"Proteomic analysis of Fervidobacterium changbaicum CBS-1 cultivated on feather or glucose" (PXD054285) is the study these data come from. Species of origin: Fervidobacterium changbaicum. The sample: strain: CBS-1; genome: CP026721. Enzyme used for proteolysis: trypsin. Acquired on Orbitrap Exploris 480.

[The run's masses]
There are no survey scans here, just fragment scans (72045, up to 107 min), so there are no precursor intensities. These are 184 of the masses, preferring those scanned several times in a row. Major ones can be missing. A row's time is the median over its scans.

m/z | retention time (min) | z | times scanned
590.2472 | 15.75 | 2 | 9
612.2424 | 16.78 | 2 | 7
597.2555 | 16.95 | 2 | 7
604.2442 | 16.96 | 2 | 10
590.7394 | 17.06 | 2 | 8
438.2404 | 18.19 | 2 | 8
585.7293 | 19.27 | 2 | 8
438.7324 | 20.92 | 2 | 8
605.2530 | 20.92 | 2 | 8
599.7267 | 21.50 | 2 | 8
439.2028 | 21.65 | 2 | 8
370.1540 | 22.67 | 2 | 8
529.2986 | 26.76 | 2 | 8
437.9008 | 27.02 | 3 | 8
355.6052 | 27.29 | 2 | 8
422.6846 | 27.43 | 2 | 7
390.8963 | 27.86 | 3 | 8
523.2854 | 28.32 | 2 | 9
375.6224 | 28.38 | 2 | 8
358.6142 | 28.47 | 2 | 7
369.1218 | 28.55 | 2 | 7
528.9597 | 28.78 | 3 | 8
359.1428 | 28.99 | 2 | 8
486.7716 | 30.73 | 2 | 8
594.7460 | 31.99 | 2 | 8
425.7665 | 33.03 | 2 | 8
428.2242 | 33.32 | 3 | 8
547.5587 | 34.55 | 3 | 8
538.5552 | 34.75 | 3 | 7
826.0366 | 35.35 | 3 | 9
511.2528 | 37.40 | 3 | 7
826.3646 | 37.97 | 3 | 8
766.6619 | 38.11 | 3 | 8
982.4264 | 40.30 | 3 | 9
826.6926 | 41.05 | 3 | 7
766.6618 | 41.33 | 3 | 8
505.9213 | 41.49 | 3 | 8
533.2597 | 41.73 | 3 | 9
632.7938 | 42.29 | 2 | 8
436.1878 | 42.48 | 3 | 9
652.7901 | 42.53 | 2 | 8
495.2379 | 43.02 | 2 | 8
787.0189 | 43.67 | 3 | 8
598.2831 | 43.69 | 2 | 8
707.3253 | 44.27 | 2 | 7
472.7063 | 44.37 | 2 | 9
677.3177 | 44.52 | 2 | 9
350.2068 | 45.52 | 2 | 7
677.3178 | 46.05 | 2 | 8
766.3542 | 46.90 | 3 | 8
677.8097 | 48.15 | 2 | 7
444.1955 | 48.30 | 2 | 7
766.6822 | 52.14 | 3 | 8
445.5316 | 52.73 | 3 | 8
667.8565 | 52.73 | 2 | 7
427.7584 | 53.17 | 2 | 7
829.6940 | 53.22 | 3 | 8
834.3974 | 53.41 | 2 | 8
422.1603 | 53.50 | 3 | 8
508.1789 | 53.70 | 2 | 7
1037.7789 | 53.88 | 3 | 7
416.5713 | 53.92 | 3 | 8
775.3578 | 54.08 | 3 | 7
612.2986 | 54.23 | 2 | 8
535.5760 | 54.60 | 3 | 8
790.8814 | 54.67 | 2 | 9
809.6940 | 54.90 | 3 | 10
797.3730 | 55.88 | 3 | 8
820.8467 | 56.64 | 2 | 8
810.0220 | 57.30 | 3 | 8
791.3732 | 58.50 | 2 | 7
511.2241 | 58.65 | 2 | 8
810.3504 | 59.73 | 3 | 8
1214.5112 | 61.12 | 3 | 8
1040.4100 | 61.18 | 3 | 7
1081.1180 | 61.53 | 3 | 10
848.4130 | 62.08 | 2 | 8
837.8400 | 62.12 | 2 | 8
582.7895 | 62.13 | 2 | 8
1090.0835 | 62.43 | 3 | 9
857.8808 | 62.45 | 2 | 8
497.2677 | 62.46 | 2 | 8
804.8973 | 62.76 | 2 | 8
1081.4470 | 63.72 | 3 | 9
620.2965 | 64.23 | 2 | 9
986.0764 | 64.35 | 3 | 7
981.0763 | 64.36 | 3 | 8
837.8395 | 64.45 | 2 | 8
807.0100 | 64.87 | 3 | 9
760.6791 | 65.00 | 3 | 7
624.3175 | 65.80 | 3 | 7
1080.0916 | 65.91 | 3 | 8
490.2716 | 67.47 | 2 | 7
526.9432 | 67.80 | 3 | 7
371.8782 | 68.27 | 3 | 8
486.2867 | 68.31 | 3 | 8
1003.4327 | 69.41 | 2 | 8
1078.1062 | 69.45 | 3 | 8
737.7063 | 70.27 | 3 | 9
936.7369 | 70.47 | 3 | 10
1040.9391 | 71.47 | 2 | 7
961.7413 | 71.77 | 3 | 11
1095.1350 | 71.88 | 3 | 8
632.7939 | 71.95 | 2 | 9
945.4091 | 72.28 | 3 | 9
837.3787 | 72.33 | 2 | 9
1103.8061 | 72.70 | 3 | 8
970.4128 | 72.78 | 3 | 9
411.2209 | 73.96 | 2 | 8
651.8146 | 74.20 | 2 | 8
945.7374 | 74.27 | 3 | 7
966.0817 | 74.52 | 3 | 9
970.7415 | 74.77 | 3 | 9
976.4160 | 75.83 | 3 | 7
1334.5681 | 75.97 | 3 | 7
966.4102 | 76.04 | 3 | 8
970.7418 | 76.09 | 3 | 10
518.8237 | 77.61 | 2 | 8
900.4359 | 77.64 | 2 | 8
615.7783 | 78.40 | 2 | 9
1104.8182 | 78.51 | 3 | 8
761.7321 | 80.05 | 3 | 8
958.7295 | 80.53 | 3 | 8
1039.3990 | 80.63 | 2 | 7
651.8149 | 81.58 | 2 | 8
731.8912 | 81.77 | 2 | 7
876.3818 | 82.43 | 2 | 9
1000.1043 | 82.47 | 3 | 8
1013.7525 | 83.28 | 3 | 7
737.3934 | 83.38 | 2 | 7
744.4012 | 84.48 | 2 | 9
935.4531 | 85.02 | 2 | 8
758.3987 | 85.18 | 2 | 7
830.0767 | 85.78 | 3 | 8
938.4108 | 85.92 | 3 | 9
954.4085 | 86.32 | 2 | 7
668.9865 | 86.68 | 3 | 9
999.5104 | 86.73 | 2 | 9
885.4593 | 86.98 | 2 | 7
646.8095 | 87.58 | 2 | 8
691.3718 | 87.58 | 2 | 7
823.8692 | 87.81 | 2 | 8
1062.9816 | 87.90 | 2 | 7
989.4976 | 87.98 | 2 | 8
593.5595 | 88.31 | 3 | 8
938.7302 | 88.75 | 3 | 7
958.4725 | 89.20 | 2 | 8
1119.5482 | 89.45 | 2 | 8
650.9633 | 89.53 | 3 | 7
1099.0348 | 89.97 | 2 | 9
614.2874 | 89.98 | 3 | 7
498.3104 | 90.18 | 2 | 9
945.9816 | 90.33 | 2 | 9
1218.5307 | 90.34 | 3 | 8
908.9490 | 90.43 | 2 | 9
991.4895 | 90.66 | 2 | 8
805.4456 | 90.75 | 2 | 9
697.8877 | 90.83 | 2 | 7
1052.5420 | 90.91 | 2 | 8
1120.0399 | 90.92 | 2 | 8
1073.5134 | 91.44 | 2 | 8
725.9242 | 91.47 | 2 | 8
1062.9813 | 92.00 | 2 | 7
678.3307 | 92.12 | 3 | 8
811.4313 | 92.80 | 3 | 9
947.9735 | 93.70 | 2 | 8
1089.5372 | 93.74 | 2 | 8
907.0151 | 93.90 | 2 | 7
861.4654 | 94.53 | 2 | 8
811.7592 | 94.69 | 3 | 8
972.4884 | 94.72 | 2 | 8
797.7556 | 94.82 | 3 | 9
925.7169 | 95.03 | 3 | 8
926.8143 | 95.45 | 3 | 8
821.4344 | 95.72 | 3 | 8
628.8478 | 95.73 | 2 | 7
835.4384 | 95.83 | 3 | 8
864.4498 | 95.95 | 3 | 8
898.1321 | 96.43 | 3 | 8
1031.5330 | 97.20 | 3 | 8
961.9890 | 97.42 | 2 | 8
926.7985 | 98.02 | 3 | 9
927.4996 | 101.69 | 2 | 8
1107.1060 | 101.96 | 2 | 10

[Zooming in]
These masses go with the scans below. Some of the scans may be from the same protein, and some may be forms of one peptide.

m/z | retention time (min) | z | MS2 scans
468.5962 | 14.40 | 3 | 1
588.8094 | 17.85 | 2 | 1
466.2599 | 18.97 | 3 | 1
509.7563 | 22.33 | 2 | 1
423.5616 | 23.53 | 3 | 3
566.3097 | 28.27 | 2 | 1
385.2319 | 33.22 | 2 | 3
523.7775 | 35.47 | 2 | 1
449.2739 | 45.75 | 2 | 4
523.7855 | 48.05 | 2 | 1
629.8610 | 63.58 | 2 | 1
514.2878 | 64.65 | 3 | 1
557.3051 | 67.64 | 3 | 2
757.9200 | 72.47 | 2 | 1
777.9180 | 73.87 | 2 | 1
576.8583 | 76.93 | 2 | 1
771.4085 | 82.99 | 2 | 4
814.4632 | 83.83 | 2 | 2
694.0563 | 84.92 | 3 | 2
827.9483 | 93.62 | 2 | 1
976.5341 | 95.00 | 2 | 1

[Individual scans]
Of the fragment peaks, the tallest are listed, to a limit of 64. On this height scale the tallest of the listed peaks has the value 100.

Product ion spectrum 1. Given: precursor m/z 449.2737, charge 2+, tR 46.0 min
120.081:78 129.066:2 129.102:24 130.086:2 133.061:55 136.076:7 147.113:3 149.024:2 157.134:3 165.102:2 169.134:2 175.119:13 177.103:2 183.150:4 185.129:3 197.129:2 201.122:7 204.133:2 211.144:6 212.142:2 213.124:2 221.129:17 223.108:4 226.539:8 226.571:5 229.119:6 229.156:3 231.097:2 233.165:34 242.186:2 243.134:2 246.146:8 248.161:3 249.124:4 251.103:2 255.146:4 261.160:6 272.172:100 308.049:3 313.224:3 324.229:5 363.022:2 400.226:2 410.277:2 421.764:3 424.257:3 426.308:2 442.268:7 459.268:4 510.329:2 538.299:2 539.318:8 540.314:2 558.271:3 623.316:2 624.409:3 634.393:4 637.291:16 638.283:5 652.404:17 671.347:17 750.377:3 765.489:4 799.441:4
Peak assignments: 133.061 y1; 652.404 b6; 246.146 y2; 539.318 b5; 442.268 b4; 261.160 b5-H2O²⁺; 229.119 y2-NH3; 324.229 PLL internal; 634.393 b6-H2O; 765.489 b7; 624.409 a6; 313.224 b3; 424.257 b4-H2O; 213.124 b4-NH3²⁺
Hits:
* KAIEPLLN, confident
From: Chaperonin GroEL (groL, A0ABX5QTC8)

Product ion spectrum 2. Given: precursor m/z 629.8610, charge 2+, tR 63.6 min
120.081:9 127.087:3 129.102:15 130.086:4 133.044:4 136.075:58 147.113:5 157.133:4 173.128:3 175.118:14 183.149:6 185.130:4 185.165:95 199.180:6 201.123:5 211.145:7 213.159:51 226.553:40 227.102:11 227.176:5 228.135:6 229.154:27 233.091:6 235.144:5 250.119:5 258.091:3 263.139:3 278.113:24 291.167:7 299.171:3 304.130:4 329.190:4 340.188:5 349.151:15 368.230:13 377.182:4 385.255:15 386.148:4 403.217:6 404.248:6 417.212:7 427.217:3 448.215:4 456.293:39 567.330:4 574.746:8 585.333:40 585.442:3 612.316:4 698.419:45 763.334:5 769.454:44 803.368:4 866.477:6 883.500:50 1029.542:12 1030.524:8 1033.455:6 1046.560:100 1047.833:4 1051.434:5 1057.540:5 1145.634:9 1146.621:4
Peak assignments: 1046.560 y9; 185.165 a2; 136.075 Y immonium; 213.159 b2; 883.500 y8; 698.419 y6; 769.454 y7; 585.333 y5; 456.293 y4; 278.113 YN internal; 349.151 YNA internal; 385.255 y3; 175.118 y1; 368.230 y3-NH3; 1029.542 y9-NH3; 1145.634 y10; 211.145 PI internal; 866.477 y8-NH3; 183.149 PI-CO internal; 235.144 VY-CO internal; 250.119 YN-CO internal; 448.215 VYNA internal; 567.330 y5-H2O; 377.182 VYN internal; 299.171 NAL internal; 263.139 VY internal
Hits:
* IVYNALEAPIR, confident
From: Chaperonin GroEL (groL, A0ABX5QTC8)

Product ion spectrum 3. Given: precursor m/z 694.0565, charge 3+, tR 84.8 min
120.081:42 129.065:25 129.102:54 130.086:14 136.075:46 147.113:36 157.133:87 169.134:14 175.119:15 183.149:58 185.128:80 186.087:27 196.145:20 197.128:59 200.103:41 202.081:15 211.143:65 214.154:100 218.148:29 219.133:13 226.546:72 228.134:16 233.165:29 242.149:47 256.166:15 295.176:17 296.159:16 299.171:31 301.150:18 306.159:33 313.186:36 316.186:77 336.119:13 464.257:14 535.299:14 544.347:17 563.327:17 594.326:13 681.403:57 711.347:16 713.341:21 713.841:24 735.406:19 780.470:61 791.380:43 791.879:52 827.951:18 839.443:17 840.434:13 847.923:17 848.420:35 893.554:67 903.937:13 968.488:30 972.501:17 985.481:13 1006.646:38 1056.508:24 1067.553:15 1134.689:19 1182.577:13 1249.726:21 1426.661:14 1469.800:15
Peak assignments: 214.154 a2; 893.554 y8; 780.470 y7; 681.403 y6; 129.102 y1-H2O; 242.149 b2; 136.075 Y immonium; 1006.646 y9; 147.113 y1; 313.186 b3; 299.171 ALN internal; 218.148 y2; 1056.508 b11-H2O; 1249.726 y12; 1134.689 y11; 735.406 y14²⁺; 827.951 y16²⁺; 544.347 y5; 295.176 b3-H2O; 296.159 b3-NH3; 1469.800 y14; 130.086 y1-NH3; 464.257 IVHN internal; 336.119 GYD internal; 985.481 b10-H2O; 594.326 b6-NH3
Hits:
* QIALNAGYDGAIIVHNVLAK, confident
From: Chaperonin GroEL (groL, A0ABX5QTC8)
Probable second peptide in the scan: ALAQLGVENDVEKYIEMR, charge 3, m/z 693.36; its peaks: 175.119 y1; 185.128 b2; 256.166 b3; 306.159 y2; 711.347 y5; 839.443 y6; 968.488 y7; 1067.553 y8; 1182.577 y9

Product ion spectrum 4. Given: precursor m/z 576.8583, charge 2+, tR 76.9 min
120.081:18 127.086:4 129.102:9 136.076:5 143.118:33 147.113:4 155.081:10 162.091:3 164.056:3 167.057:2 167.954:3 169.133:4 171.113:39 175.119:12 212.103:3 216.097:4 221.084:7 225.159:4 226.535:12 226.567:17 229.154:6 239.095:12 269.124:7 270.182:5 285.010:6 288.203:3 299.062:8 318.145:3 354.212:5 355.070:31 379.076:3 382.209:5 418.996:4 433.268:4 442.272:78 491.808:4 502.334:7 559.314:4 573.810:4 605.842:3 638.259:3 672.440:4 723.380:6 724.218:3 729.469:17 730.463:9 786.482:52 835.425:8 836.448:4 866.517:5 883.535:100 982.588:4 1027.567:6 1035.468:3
Peak assignments: 883.535 y9; 442.272 y9²⁺; 786.482 y8; 171.113 b2; 143.118 a2; 729.469 y7; 175.119 y1; 155.081 PG internal; 269.124 PGGG internal; 502.334 y4; 270.182 b3; 866.517 y9-NH3; 382.209 PGGGI internal; 127.086 PG-CO internal; 672.440 y6; 491.808 y10²⁺; 433.268 y9-H2O²⁺; 212.103 PGG internal; 288.203 y2
Hits:
* GIVPGGGITLLR, confident
From: Chaperonin GroEL (groL, A0ABX5QTC8)

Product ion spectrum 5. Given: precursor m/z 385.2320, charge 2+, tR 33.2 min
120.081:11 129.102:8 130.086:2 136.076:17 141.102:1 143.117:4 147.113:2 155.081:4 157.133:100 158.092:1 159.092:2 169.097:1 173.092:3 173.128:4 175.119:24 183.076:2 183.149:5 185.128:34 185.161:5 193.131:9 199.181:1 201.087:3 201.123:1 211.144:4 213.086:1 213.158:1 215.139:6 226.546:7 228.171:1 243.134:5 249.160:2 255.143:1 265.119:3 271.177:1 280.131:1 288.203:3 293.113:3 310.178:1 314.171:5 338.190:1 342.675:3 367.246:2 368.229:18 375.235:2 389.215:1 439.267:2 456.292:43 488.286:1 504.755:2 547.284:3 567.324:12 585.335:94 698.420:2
Compared with scan 2, this peptide measures about 489.26 Da lighter. Shared peaks include scan 2's y1, y4, y5 and y6.
Peak assignments: 157.133 a2; 585.335 y5; 456.292 y4; 185.128 b2; 175.119 y1; 368.229 y3-NH3; 567.324 y5-H2O; 215.139 LE-CO internal; 314.171 b3; 243.134 LE internal; 183.149 PI-CO internal; 211.144 PI internal; 173.092 EA-CO internal; 288.203 y2; 201.087 EA internal; 698.420 y6; 439.267 y4-NH3; 183.076 EA-H2O internal; 367.246 y3-H2O; 169.097 AP internal; 141.102 AP-CO internal; 271.177 y2-NH3; 158.092 y1-NH3
Hits:
* ALEAPIR, confident
From: Chaperonin GroEL (groL, A0ABX5QTC8)

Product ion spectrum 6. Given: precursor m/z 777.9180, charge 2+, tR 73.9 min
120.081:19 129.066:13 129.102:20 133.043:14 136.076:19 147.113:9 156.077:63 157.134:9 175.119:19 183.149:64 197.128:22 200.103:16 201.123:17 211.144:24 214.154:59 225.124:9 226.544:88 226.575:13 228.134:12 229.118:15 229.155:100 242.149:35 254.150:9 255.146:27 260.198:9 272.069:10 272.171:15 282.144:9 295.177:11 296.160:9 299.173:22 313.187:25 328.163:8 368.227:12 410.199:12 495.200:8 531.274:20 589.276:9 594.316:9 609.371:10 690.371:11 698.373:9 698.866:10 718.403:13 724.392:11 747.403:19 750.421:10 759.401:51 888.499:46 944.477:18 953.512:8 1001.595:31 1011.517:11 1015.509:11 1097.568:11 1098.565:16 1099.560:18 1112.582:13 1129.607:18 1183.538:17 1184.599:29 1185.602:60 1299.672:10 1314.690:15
Relative to scan 3, the neutral mass is about 525.33 Da lighter. Shared peaks include that scan's b2 and b3. Shifted by that mass: scan 3's y6 to 156.077 (y1 here), y7 to 255.146 (y2 here), y8 to 368.227 (y3 here), y11 to 609.371 (y6 here), y12 to 724.392 (y7 here).
Peak assignments: 156.077 y1; 214.154 a2; 242.149 b2; 255.146 y2; 313.187 b3; 136.076 Y immonium; 944.477 y9; 368.227 y3; 1015.509 y10; 724.392 y7; 295.177 b3-H2O; 609.371 y6; 594.316 b6-NH3; 225.124 b2-NH3; 296.160 b3-NH3
Hits:
* QIALNAGYDGAIIVH, confident
From: Chaperonin GroEL (groL, A0ABX5QTC8)

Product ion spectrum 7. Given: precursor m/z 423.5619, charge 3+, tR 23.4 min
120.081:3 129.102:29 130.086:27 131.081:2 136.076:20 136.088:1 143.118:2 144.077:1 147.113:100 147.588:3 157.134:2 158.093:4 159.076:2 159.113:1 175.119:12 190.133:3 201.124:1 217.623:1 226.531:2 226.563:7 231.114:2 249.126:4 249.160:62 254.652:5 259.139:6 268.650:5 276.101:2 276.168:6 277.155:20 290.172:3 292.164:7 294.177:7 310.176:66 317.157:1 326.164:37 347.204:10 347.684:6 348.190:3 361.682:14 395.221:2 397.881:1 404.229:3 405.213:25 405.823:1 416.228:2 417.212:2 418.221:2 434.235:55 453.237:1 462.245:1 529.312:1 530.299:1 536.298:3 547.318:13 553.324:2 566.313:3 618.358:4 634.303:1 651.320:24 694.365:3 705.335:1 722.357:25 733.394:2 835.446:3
Peak assignments: 434.235 y4; 326.164 b5²⁺; 722.357 b6; 651.320 b5; 361.682 b6²⁺; 547.318 y5; 175.119 y1; 347.204 y3; 259.139 y2-NH3; 276.168 y2; 268.650 b4²⁺; 618.358 y6; 158.093 y1-NH3; 694.365 a6; 536.298 b4; 566.313 y10²⁺; 147.588 b2²⁺; 835.446 b7; 733.394 y7; 418.221 b7²⁺; 417.212 y4-NH3; 416.228 y4-H2O; 217.623 y4²⁺; 705.335 b6-NH3; 529.312 y5-H2O; 634.303 b5-NH3; 530.299 y5-NH3; 317.157 b5-H2O²⁺
Hits:
* HRIEDALSATR, confident
From: Chaperonin GroEL (groL, A0ABX5QTC8)

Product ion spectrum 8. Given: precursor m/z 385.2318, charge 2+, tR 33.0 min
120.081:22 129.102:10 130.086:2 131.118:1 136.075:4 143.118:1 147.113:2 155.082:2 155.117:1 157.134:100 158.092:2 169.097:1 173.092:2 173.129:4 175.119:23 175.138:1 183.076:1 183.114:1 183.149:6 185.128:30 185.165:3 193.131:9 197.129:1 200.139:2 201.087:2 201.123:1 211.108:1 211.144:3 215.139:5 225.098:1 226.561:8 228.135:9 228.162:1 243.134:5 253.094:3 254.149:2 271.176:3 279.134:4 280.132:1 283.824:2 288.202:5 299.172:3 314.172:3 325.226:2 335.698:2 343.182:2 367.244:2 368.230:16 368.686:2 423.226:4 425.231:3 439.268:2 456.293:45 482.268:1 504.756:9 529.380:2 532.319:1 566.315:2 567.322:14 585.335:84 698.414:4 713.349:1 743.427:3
Same precursor as scan 5 and at about the same time. The peaks in common include that scan's b2, b3, y1, y2, y4, y5 and y6.
Peak assignments: 157.134 a2; 585.335 y5; 456.293 y4; 185.128 b2; 175.119 y1; 368.230 y3-NH3; 567.322 y5-H2O; 183.149 PI-CO internal; 243.134 LE internal; 215.139 LE-CO internal; 288.202 y2; 698.414 y6; 211.144 PI internal; 314.172 b3; 271.176 y2-NH3; 201.087 EA internal; 439.268 y4-NH3; 158.092 y1-NH3; 173.092 EA-CO internal; 367.244 y3-H2O; 169.097 AP internal; 183.076 EA-H2O internal
Hits:
* ALEAPIR, confident
From: Chaperonin GroEL (groL, A0ABX5QTC8)

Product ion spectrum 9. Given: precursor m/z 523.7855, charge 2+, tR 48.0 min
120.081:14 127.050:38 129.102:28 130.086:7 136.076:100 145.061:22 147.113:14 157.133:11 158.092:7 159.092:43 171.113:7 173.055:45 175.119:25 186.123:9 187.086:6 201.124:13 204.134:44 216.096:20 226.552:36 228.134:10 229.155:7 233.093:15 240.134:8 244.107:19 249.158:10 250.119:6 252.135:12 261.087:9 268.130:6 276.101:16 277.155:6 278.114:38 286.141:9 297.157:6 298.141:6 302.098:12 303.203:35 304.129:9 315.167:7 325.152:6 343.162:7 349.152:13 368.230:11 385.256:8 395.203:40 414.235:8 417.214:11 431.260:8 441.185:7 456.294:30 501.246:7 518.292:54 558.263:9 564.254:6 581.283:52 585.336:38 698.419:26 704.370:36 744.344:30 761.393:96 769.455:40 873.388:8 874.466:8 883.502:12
Against scan 2, the neutral mass is about 212.15 Da lighter. The peaks in common include scan 2's y1, y3, y4, y5, y6, y7 and y8.
Peak assignments: 136.076 Y immonium; 769.455 y7; 278.114 b2; 585.336 y5; 456.294 y4; 698.419 y6; 175.119 y1; 349.152 b3; 883.502 y8; 368.230 y3-NH3; 261.087 b2-NH3; 385.256 y3; 158.092 y1-NH3; 250.119 a2; 298.141 EAP internal
Hits:
* YNALEAPIR, confident
From: Chaperonin GroEL (groL, A0ABX5QTC8)

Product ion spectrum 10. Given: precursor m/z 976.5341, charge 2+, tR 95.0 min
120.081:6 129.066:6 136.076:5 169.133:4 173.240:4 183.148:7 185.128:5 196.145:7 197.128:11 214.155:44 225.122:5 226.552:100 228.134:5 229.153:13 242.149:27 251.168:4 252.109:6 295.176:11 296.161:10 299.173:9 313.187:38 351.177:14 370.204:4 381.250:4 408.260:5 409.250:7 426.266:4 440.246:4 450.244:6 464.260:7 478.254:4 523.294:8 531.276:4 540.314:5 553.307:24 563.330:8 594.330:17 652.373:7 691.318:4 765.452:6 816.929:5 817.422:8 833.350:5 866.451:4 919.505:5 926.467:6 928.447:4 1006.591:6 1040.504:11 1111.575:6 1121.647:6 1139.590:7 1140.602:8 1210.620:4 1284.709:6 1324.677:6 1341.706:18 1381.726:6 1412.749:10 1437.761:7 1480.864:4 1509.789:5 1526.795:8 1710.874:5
Relative to scan 3, the neutral mass is about 128.09 Da lighter. Shared peaks include scan 3's b2 and b3. Shifted by that mass: that scan's y6 to 553.307 (y5 here), y7 to 652.373 (y6 here), y8 to 765.452 (y7 here), y11 to 1006.591 (y10 here), y12 to 1121.647 (y11 here).
Peak assignments: 214.155 a2; 313.187 b3; 242.149 b2; 553.307 y5; 1341.706 y13; 594.330 b6-NH3; 351.177 VHN internal; 295.176 b3-H2O; 296.161 b3-NH3; 1412.749 y14; 299.173 ALN internal; 1526.795 y15; 817.422 b16-NH3²⁺; 523.294 b5-NH3; 652.373 y6; 409.250 b4-NH3; 464.260 IVHN internal; 1121.647 y11; 129.066 AG internal; 765.452 y7; 1324.677 y13-NH3; 1006.591 y10; 450.244 VHNV internal; 252.109 HN internal; 1381.726 b14-H2O; 1284.709 y12; 1509.789 y15-NH3; 185.128 y2-H2O; 816.929 b16-H2O²⁺; 408.260 b4-H2O; 228.134 LN internal; 136.076 Y immonium; 225.122 b2-NH3; 540.314 b5; 866.451 b17-H2O²⁺; 426.266 b4; 928.447 b9-H2O
Hits:
* QIALNAGYDGAIIVHNVLA, confident
From: Chaperonin GroEL (groL, A0ABX5QTC8)

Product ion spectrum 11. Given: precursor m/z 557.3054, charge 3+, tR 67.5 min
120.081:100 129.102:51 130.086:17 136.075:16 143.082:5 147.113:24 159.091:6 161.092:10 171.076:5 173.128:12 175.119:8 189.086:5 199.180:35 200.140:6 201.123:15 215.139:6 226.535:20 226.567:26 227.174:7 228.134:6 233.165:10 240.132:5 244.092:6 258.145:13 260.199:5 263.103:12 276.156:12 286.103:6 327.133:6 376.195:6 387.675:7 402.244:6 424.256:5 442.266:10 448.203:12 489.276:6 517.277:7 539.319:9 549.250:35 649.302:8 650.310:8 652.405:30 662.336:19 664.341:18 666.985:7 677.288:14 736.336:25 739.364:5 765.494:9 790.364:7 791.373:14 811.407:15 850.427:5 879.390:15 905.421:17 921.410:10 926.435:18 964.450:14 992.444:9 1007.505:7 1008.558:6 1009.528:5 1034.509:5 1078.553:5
Compared with scan 1, the neutral mass is about 772.36 Da heavier. Recurring here: scan 1's b4, b5, b6 and b7. Moved by the same mass: scan 1's y1 to 905.421 (y8 here).
Peak assignments: 129.102 y1-H2O; 549.250 y5; 652.405 b6; 147.113 y1; 662.336 y6; 130.086 y1-NH3; 905.421 y8; 791.373 y7; 258.145 y2-H2O; 448.203 y4; 276.156 y2; 442.266 b4; 539.319 b5; 765.494 b7; 387.675 y7-NH3²⁺; 200.140 b2; 1008.558 b9; 424.256 b4-H2O
Hits:
* KAIEPLLNELTGDEK, confident
From: Chaperonin GroEL (groL, A0ABX5QTC8)

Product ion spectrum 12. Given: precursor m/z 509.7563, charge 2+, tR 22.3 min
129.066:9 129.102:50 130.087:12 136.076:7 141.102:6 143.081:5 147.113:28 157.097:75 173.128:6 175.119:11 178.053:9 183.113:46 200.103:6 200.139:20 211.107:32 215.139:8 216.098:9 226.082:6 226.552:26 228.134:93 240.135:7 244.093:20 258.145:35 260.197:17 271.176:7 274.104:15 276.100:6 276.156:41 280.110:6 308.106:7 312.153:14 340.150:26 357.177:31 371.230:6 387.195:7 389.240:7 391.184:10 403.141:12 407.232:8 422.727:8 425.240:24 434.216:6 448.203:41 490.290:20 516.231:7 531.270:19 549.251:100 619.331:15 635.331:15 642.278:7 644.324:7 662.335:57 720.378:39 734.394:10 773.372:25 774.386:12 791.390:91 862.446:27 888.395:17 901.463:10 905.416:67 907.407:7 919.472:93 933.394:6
Compared with scan 11, this peptide measures about 651.40 Da lighter. The peaks in common include scan 11's y1, y2, y4, y5, y6 and y8.
Peak assignments: 549.251 y5; 228.134 b2; 905.416 y8; 662.335 y6; 129.102 y1-H2O; 276.156 y2; 448.203 y4; 258.145 y2-H2O; 211.107 b2-NH3; 357.177 b3; 147.113 y1; 340.150 b3-NH3; 773.372 y7-H2O; 244.093 NE internal; 200.139 a2; 888.395 y8-NH3; 274.104 TGD internal; 130.087 y1-NH3; 391.184 y3; 216.098 NE-CO internal; 215.139 LT internal; 644.324 y6-H2O; 226.082 NE-H2O internal
Hits:
* LNELTGDEK, confident
From: Chaperonin GroEL (groL, A0ABX5QTC8)

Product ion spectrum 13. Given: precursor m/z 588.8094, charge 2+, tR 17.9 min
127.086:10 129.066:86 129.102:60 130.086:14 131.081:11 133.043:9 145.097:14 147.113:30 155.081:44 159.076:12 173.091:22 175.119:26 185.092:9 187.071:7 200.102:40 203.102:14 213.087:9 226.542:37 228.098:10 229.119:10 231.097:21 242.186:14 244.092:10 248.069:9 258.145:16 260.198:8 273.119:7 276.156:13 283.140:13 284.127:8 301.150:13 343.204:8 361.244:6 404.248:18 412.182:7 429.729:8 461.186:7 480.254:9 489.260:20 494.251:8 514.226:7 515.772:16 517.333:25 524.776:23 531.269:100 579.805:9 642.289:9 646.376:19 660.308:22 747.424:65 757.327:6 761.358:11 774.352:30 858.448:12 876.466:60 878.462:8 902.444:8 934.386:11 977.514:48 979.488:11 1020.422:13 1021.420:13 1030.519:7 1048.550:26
Peak assignments: 129.066 b2; 747.424 y6; 129.102 y1-H2O; 876.466 y7; 977.514 y8; 155.081 AT-H2O internal; 200.102 b3; 147.113 y1; 1048.550 y9; 517.333 y4; 524.776 y9²⁺; 173.091 AT internal; 231.097 TE internal; 489.260 y8²⁺; 646.376 y5; 404.248 y3; 258.145 y2-H2O; 515.772 y9-H2O²⁺; 145.097 AT-CO internal; 203.102 TE-CO internal; 242.186 LK internal; 130.086 y1-NH3; 276.156 y2; 283.140 b4-H2O; 301.150 b4; 858.448 y7-H2O; 480.254 y8-H2O²⁺; 213.087 TE-H2O internal; 579.805 parent-H2O²⁺; 429.729 y7-H2O²⁺; 412.182 b5-H2O; 461.186 TETE internal
Hits:
* GAATETELKEK, confident
From: Chaperonin GroEL (groL, A0ABX5QTC8)

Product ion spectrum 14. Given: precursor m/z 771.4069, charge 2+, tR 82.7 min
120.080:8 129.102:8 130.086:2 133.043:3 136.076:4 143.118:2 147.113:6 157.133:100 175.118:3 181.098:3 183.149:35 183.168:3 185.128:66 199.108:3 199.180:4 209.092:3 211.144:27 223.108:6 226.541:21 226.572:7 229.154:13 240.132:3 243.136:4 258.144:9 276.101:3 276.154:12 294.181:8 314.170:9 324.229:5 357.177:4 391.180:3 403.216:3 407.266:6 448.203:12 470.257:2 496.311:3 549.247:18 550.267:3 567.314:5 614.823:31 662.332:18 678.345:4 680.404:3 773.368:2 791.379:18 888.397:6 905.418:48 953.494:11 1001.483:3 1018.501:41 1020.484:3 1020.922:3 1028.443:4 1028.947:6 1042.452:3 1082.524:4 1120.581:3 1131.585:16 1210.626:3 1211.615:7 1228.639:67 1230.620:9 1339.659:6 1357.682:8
Against scan 11, this peptide measures about 128.10 Da lighter. Shared peaks include scan 11's y1, y2, y4, y5, y6, y7 and y8. Moved by the same mass: scan 11's b4 to 314.170 (b3 here).
Peak assignments: 157.133 a2; 1228.639 y11; 185.128 b2; 905.418 y8; 1018.501 y9; 183.149 PL-CO internal; 614.823 y11²⁺; 211.144 PL internal; 662.332 y6; 791.379 y7; 549.247 y5; 1131.585 y10; 276.154 y2; 448.203 y4; 258.144 y2-H2O; 314.170 b3; 129.102 y1-H2O; 1357.682 y12; 1211.615 y11-NH3; 1339.659 y12-H2O; 147.113 y1; 888.397 y8-NH3; 324.229 PLL internal; 567.314 PLLNE internal; 357.177 LNE internal; 243.136 IE internal; 1001.483 y9-NH3; 391.180 y3; 1210.626 y11-H2O; 773.368 y7-H2O; 130.086 y1-NH3; 470.257 LLNE internal
Hits:
* AIEPLLNELTGDEK, confident
From: Chaperonin GroEL (groL, A0ABX5QTC8)

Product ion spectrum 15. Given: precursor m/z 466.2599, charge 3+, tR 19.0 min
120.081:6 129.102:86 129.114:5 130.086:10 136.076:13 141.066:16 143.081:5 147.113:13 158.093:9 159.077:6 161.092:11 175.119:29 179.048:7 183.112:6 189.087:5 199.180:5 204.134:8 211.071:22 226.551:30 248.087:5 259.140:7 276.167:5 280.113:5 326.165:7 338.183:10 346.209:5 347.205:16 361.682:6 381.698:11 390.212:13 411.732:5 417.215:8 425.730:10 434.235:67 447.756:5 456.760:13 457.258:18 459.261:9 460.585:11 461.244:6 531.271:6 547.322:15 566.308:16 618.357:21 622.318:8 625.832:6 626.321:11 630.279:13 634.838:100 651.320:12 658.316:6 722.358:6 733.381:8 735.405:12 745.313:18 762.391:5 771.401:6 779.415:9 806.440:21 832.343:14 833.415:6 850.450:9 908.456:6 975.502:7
Against scan 7, this peptide measures about 128.09 Da heavier. Shared peaks include scan 7's y1, y2, y3, y4, y5, y6, y7 and y10²⁺. Shifted by that mass, divided by the ion's charge: that scan's b5 to 779.415 (b6 here), b5²⁺ to 390.212 (b6²⁺ here), b6 to 850.450 (b7 here), b6²⁺ to 425.730 (b7²⁺ here).
Peak assignments: 634.838 y11²⁺; 434.235 y4; 175.119 y1; 618.357 y6; 141.066 SA-H2O internal; 566.308 y10²⁺; 347.205 y3; 547.322 y5; 390.212 b6²⁺; 381.698 b6-NH3²⁺; 460.585 parent-NH3³⁺; 626.321 y11-NH3²⁺; 425.730 b7²⁺; 850.450 b7; 158.093 y1-NH3; 779.415 b6; 733.381 y7; 259.140 y2-NH3; 975.502 y9; 625.832 y11-H2O²⁺; 159.077 SA internal; 762.391 b6-NH3; 129.114 R immonium; 276.167 y2
Hits:
* KHRIEDALSATR, confident
From: Chaperonin GroEL (groL, A0ABX5QTC8)

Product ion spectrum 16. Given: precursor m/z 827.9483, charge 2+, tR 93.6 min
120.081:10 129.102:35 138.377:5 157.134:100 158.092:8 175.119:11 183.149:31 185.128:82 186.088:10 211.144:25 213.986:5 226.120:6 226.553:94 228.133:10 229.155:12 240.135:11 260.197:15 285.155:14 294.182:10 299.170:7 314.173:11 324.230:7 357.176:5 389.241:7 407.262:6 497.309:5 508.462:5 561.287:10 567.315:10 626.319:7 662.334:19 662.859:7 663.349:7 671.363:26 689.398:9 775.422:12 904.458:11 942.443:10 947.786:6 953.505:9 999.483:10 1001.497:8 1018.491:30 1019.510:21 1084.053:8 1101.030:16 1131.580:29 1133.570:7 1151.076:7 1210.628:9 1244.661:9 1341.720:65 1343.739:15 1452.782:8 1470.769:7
Relative to scan 14, this peptide measures about 113.08 Da heavier. The peaks in common include that scan's b2 and b3. Shifted by that mass: scan 14's y1 to 260.197 (y2 here), y2 to 389.241 (y3 here), y4 to 561.287 (y5 here), y5 to 662.334 (y6 here), y6 to 775.422 (y7 here).
Peak assignments: 157.134 a2; 185.128 b2; 1341.720 y12; 183.149 PL-CO internal; 1018.491 y9; 1131.580 y10; 671.363 y12²⁺; 211.144 PL internal; 662.334 y6; 260.197 y2; 775.422 y7; 314.173 b3; 904.458 y8; 561.287 y5; 567.315 PLLNE internal; 228.133 LN internal; 1244.661 y11; 1452.782 y13-H2O; 1001.497 y9-NH3; 1470.769 y13; 389.241 y3; 662.859 y12-NH3²⁺; 324.230 PLL internal; 357.176 LNE internal
Hits:
* AIEPLLNELTGDEKL, confident
From: Chaperonin GroEL (groL, A0ABX5QTC8)

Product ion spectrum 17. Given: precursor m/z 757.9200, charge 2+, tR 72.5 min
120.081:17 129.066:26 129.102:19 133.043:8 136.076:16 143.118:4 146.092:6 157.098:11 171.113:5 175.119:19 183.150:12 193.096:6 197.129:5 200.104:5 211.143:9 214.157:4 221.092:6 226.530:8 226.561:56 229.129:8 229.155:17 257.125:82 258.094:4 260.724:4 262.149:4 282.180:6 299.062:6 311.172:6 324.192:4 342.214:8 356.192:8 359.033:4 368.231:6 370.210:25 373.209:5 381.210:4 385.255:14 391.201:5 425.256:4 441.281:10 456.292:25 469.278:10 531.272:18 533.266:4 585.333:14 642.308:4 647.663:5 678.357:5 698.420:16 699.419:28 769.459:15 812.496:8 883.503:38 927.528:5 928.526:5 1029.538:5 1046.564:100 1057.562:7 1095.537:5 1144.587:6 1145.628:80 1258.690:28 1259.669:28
Against scan 2, the neutral mass is about 256.12 Da heavier. The peaks in common include that scan's y3, y4, y5, y6, y7, y8, y9 and y10. Moved by the same mass: that scan's b2 to 469.278 (b5 here).
Peak assignments: 1046.564 y9; 257.125 b3; 1145.628 y10; 883.503 y8; 129.066 b2; 370.210 b4; 456.292 y4; 175.119 y1; 698.420 y6; 136.076 Y immonium; 769.459 y7; 585.333 y5; 385.255 y3; 183.150 PI-CO internal; 469.278 b5; 441.281 a5; 211.143 PI internal; 229.129 a3; 342.214 a4; 282.180 API internal; 368.231 y3-NH3; 1029.538 y9-NH3; 200.104 AQ internal
Hits:
* GAQIVYNALEAPIR, confident
From: Chaperonin GroEL (groL, A0ABX5QTC8)

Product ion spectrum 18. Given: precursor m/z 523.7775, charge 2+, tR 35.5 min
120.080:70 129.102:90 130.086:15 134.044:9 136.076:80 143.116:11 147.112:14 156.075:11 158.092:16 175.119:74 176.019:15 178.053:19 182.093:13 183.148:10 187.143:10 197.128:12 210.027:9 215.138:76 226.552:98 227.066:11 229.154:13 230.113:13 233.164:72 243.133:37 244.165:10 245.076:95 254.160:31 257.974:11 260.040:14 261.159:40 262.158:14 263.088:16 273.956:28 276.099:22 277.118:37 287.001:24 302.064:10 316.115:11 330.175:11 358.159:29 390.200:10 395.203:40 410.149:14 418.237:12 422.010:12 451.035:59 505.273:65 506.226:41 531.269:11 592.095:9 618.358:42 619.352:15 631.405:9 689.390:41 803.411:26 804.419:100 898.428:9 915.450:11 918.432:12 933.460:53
Peak assignments: 804.419 y8; 215.138 a2; 505.273 y5; 933.460 y9; 618.358 y6; 689.390 y7; 243.133 b2; 358.159 b3; 418.237 y4; 915.450 y9-H2O; 330.175 y3-NH3; 316.115 EDA internal
Hits:
* IEDALSATRA, confident
From: Chaperonin GroEL (groL, A0ABX5QTC8)

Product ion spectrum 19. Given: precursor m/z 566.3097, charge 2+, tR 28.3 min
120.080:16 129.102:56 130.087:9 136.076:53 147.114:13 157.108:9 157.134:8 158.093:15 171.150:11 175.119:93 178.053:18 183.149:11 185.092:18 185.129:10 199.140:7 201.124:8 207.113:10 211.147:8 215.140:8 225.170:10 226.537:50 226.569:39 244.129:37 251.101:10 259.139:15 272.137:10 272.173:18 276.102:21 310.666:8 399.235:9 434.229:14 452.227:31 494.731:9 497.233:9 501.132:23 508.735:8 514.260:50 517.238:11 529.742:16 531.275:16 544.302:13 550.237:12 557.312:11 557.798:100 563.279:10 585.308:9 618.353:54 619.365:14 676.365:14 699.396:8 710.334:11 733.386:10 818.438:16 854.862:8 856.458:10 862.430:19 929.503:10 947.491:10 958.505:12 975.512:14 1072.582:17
Compared with scan 7, this peptide measures about 137.06 Da lighter. The peaks in common include that scan's y1, y4, y6 and y7. Moved by the same mass: scan 7's b4 to 399.235 (b3 here), b5 to 514.260 (b4 here), b6 to 585.308 (b5 here).
Peak assignments: 557.798 parent-NH3²⁺; 175.119 y1; 618.353 y6; 514.260 b4; 862.430 y8; 158.093 y1-NH3; 259.139 y2-NH3; 975.512 y9; 434.229 y4; 557.312 parent-H2O²⁺; 856.458 b8; 733.386 y7; 497.233 b4-NH3; 399.235 b3; 157.108 y1-H2O; 585.308 b5
Hits:
* RIEDALSATR, confident
From: Chaperonin GroEL (groL, A0ABX5QTC8)

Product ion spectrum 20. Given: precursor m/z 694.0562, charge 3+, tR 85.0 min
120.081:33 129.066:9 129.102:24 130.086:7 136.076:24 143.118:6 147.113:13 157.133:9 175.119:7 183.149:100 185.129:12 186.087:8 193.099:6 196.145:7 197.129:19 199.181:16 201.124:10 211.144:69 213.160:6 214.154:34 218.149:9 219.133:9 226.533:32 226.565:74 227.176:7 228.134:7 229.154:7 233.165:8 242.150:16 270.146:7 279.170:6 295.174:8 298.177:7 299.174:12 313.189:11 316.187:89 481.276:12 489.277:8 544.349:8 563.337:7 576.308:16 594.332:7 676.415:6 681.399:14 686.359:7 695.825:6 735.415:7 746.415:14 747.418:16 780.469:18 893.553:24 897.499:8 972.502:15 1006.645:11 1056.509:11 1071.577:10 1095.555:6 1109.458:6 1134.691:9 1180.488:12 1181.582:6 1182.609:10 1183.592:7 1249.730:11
The same precursor as scan 3 and at about the same time. The peaks in common include that scan's y5, y6, y7, y8, y9, y11, y12 and y14²⁺.
Peak assignments: 214.154 a2; 136.076 Y immonium; 893.553 y8; 129.102 y1-H2O; 780.469 y7; 242.150 b2; 681.399 y6; 147.113 y1; 299.174 ALN internal; 1056.509 b11-H2O; 313.189 b3; 1006.645 y9; 1249.730 y12; 201.124 y2-NH3; 218.149 y2; 1134.691 y11; 295.174 b3-H2O; 544.349 y5; 130.086 y1-NH3; 735.415 y14²⁺; 594.332 b6-NH3
Hits:
* QIALNAGYDGAIIVHNVLAK, confident
From: Chaperonin GroEL (groL, A0ABX5QTC8)

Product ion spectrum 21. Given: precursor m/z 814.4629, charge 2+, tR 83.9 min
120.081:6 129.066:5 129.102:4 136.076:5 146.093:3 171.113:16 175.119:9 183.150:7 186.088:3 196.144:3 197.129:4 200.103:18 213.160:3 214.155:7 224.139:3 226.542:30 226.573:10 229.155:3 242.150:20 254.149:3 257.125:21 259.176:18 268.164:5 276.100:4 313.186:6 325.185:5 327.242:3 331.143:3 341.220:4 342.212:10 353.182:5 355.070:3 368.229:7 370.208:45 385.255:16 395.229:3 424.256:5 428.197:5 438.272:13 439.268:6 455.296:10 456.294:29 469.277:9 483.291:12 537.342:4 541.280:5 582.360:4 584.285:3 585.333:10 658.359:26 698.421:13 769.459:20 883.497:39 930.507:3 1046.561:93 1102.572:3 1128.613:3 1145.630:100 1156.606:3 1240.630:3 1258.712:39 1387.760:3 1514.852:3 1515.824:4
Against scan 17, this peptide measures about 113.09 Da heavier. The peaks in common include scan 17's y3, y4, y5, y6, y7, y8, y9 and y10. Moved by the same mass: scan 17's b2 to 242.150 (b3 here), b3 to 370.208 (b4 here), b4 to 483.291 (b5 here), b5 to 582.360 (b6 here).
Peak assignments: 1145.630 y10; 1046.561 y9; 370.208 b4; 1258.712 y11; 883.497 y8; 456.294 y4; 257.125 GAQ internal; 769.459 y7; 242.150 b3; 200.103 AQ internal; 385.255 y3; 171.113 b2; 698.421 y6; 483.291 b5; 585.333 y5; 342.212 a4; 455.296 a5; 175.119 y1; 368.229 y3-NH3; 214.155 a3; 313.186 AQI internal; 439.268 y4-NH3; 129.066 GA internal; 136.076 Y immonium; 353.182 b4-NH3; 582.360 b6; 341.220 QIV internal; 930.507 b9; 213.160 IV internal; 1128.613 y10-NH3; 224.139 b3-H2O; 186.088 NA internal
Hits:
* LGAQIVYNALEAPIR, confident
From: Chaperonin GroEL (groL, A0ABX5QTC8)

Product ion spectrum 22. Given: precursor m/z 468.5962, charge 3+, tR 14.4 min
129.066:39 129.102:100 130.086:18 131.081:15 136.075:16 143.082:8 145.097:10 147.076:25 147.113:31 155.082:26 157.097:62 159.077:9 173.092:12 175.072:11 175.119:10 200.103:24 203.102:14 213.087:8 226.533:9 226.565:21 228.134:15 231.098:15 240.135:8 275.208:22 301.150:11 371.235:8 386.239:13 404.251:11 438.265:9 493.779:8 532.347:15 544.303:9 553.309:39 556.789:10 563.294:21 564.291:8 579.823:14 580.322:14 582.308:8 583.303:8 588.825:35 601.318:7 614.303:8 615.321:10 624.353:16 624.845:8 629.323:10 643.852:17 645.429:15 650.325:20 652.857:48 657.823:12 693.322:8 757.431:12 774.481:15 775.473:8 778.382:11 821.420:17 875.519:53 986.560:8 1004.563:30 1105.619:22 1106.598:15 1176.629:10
Peak assignments: 129.102 a2; 157.097 b2; 875.519 y7; 652.857 y12²⁺; 129.066 GA internal; 553.309 y9²⁺; 588.825 y10²⁺; 147.113 y1; 1004.563 y8; 155.082 AT-H2O internal; 200.103 GAA internal; 275.208 y2; 1105.619 y9; 130.086 y1-NH3; 643.852 y12-H2O²⁺; 231.098 TE internal; 774.481 y6; 645.429 y5; 532.347 y4; 228.134 b3; 203.102 TE-CO internal; 580.322 y10-H2O²⁺ isotope; 579.823 y10-H2O²⁺; 386.239 y3-H2O; 173.092 AT internal; 301.150 GAAT internal; 404.251 y3; 145.097 AT-CO internal; 544.303 y9-H2O²⁺; 438.265 y7²⁺; 143.082 AA internal; 986.560 y8-H2O; 213.087 TE-H2O internal; 493.779 y8-H2O²⁺
Hits:
* VGAATETELKEKK, confident
From: Chaperonin GroEL (groL, A0ABX5QTC8)

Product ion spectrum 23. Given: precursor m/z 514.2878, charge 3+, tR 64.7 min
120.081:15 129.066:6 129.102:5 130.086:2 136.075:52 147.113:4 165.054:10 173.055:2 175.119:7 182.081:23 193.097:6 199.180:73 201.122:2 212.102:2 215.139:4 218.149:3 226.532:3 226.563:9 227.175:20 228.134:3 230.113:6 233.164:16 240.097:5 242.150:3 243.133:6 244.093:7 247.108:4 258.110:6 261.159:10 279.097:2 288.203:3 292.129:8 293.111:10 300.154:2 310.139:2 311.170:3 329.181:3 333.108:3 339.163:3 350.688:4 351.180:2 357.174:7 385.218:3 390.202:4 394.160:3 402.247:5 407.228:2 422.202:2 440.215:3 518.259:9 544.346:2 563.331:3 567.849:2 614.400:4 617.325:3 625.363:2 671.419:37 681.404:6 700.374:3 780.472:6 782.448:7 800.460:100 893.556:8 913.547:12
Relative to scan 20, this peptide measures about 539.31 Da lighter. Shared peaks include scan 20's y1, y2, y5, y6, y7 and y8.
Peak assignments: 136.075 Y immonium; 292.129 b3; 893.556 y8; 780.472 y7; 681.404 y6; 129.066 b2; 129.102 y1-H2O; 147.113 y1; 218.149 y2; 201.122 y2-NH3; 130.086 y1-NH3; 625.363 y12²⁺; 567.849 y11²⁺; 544.346 y5
Hits:
* AGYDGAIIVHNVLAK, confident
From: Chaperonin GroEL (groL, A0ABX5QTC8)

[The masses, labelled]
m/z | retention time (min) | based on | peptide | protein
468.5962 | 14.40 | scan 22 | VGAATETELKEKK | groL
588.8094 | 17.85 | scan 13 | GAATETELKEK | groL
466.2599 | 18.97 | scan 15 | KHRIEDALSATR | groL
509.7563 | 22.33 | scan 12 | LNELTGDEK | groL
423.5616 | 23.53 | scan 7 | HRIEDALSATR | groL
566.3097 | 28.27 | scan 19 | RIEDALSATR | groL
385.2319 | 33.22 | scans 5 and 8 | ALEAPIR | groL
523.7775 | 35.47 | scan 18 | IEDALSATRA | groL
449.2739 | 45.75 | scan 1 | KAIEPLLN | groL
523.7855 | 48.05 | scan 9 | YNALEAPIR | groL
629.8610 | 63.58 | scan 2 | IVYNALEAPIR | groL
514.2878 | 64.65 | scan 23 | AGYDGAIIVHNVLAK | groL
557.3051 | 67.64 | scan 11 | KAIEPLLNELTGDEK | groL
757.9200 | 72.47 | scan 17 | GAQIVYNALEAPIR | groL
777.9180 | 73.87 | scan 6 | QIALNAGYDGAIIVH | groL
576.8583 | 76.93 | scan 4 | GIVPGGGITLLR | groL
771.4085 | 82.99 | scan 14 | AIEPLLNELTGDEK | groL
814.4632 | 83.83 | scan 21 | LGAQIVYNALEAPIR | groL
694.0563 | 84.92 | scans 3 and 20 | QIALNAGYDGAIIVHNVLAK | groL
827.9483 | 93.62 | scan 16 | AIEPLLNELTGDEKL | groL
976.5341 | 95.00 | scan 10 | QIALNAGYDGAIIVHNVLA | groL

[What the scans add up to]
- Scans 1, 2, 3, 4, 5, 6, 7, 8, 9, 10, 11, 12, 13, 14, 15, 16, 17, 18, 19, 20, 21, 22 and 23: 21 peptides of Chaperonin GroEL (groL, A0ABX5QTC8). These scans cover residues 379-403, 408-419 and 422-471 of its 538 residues.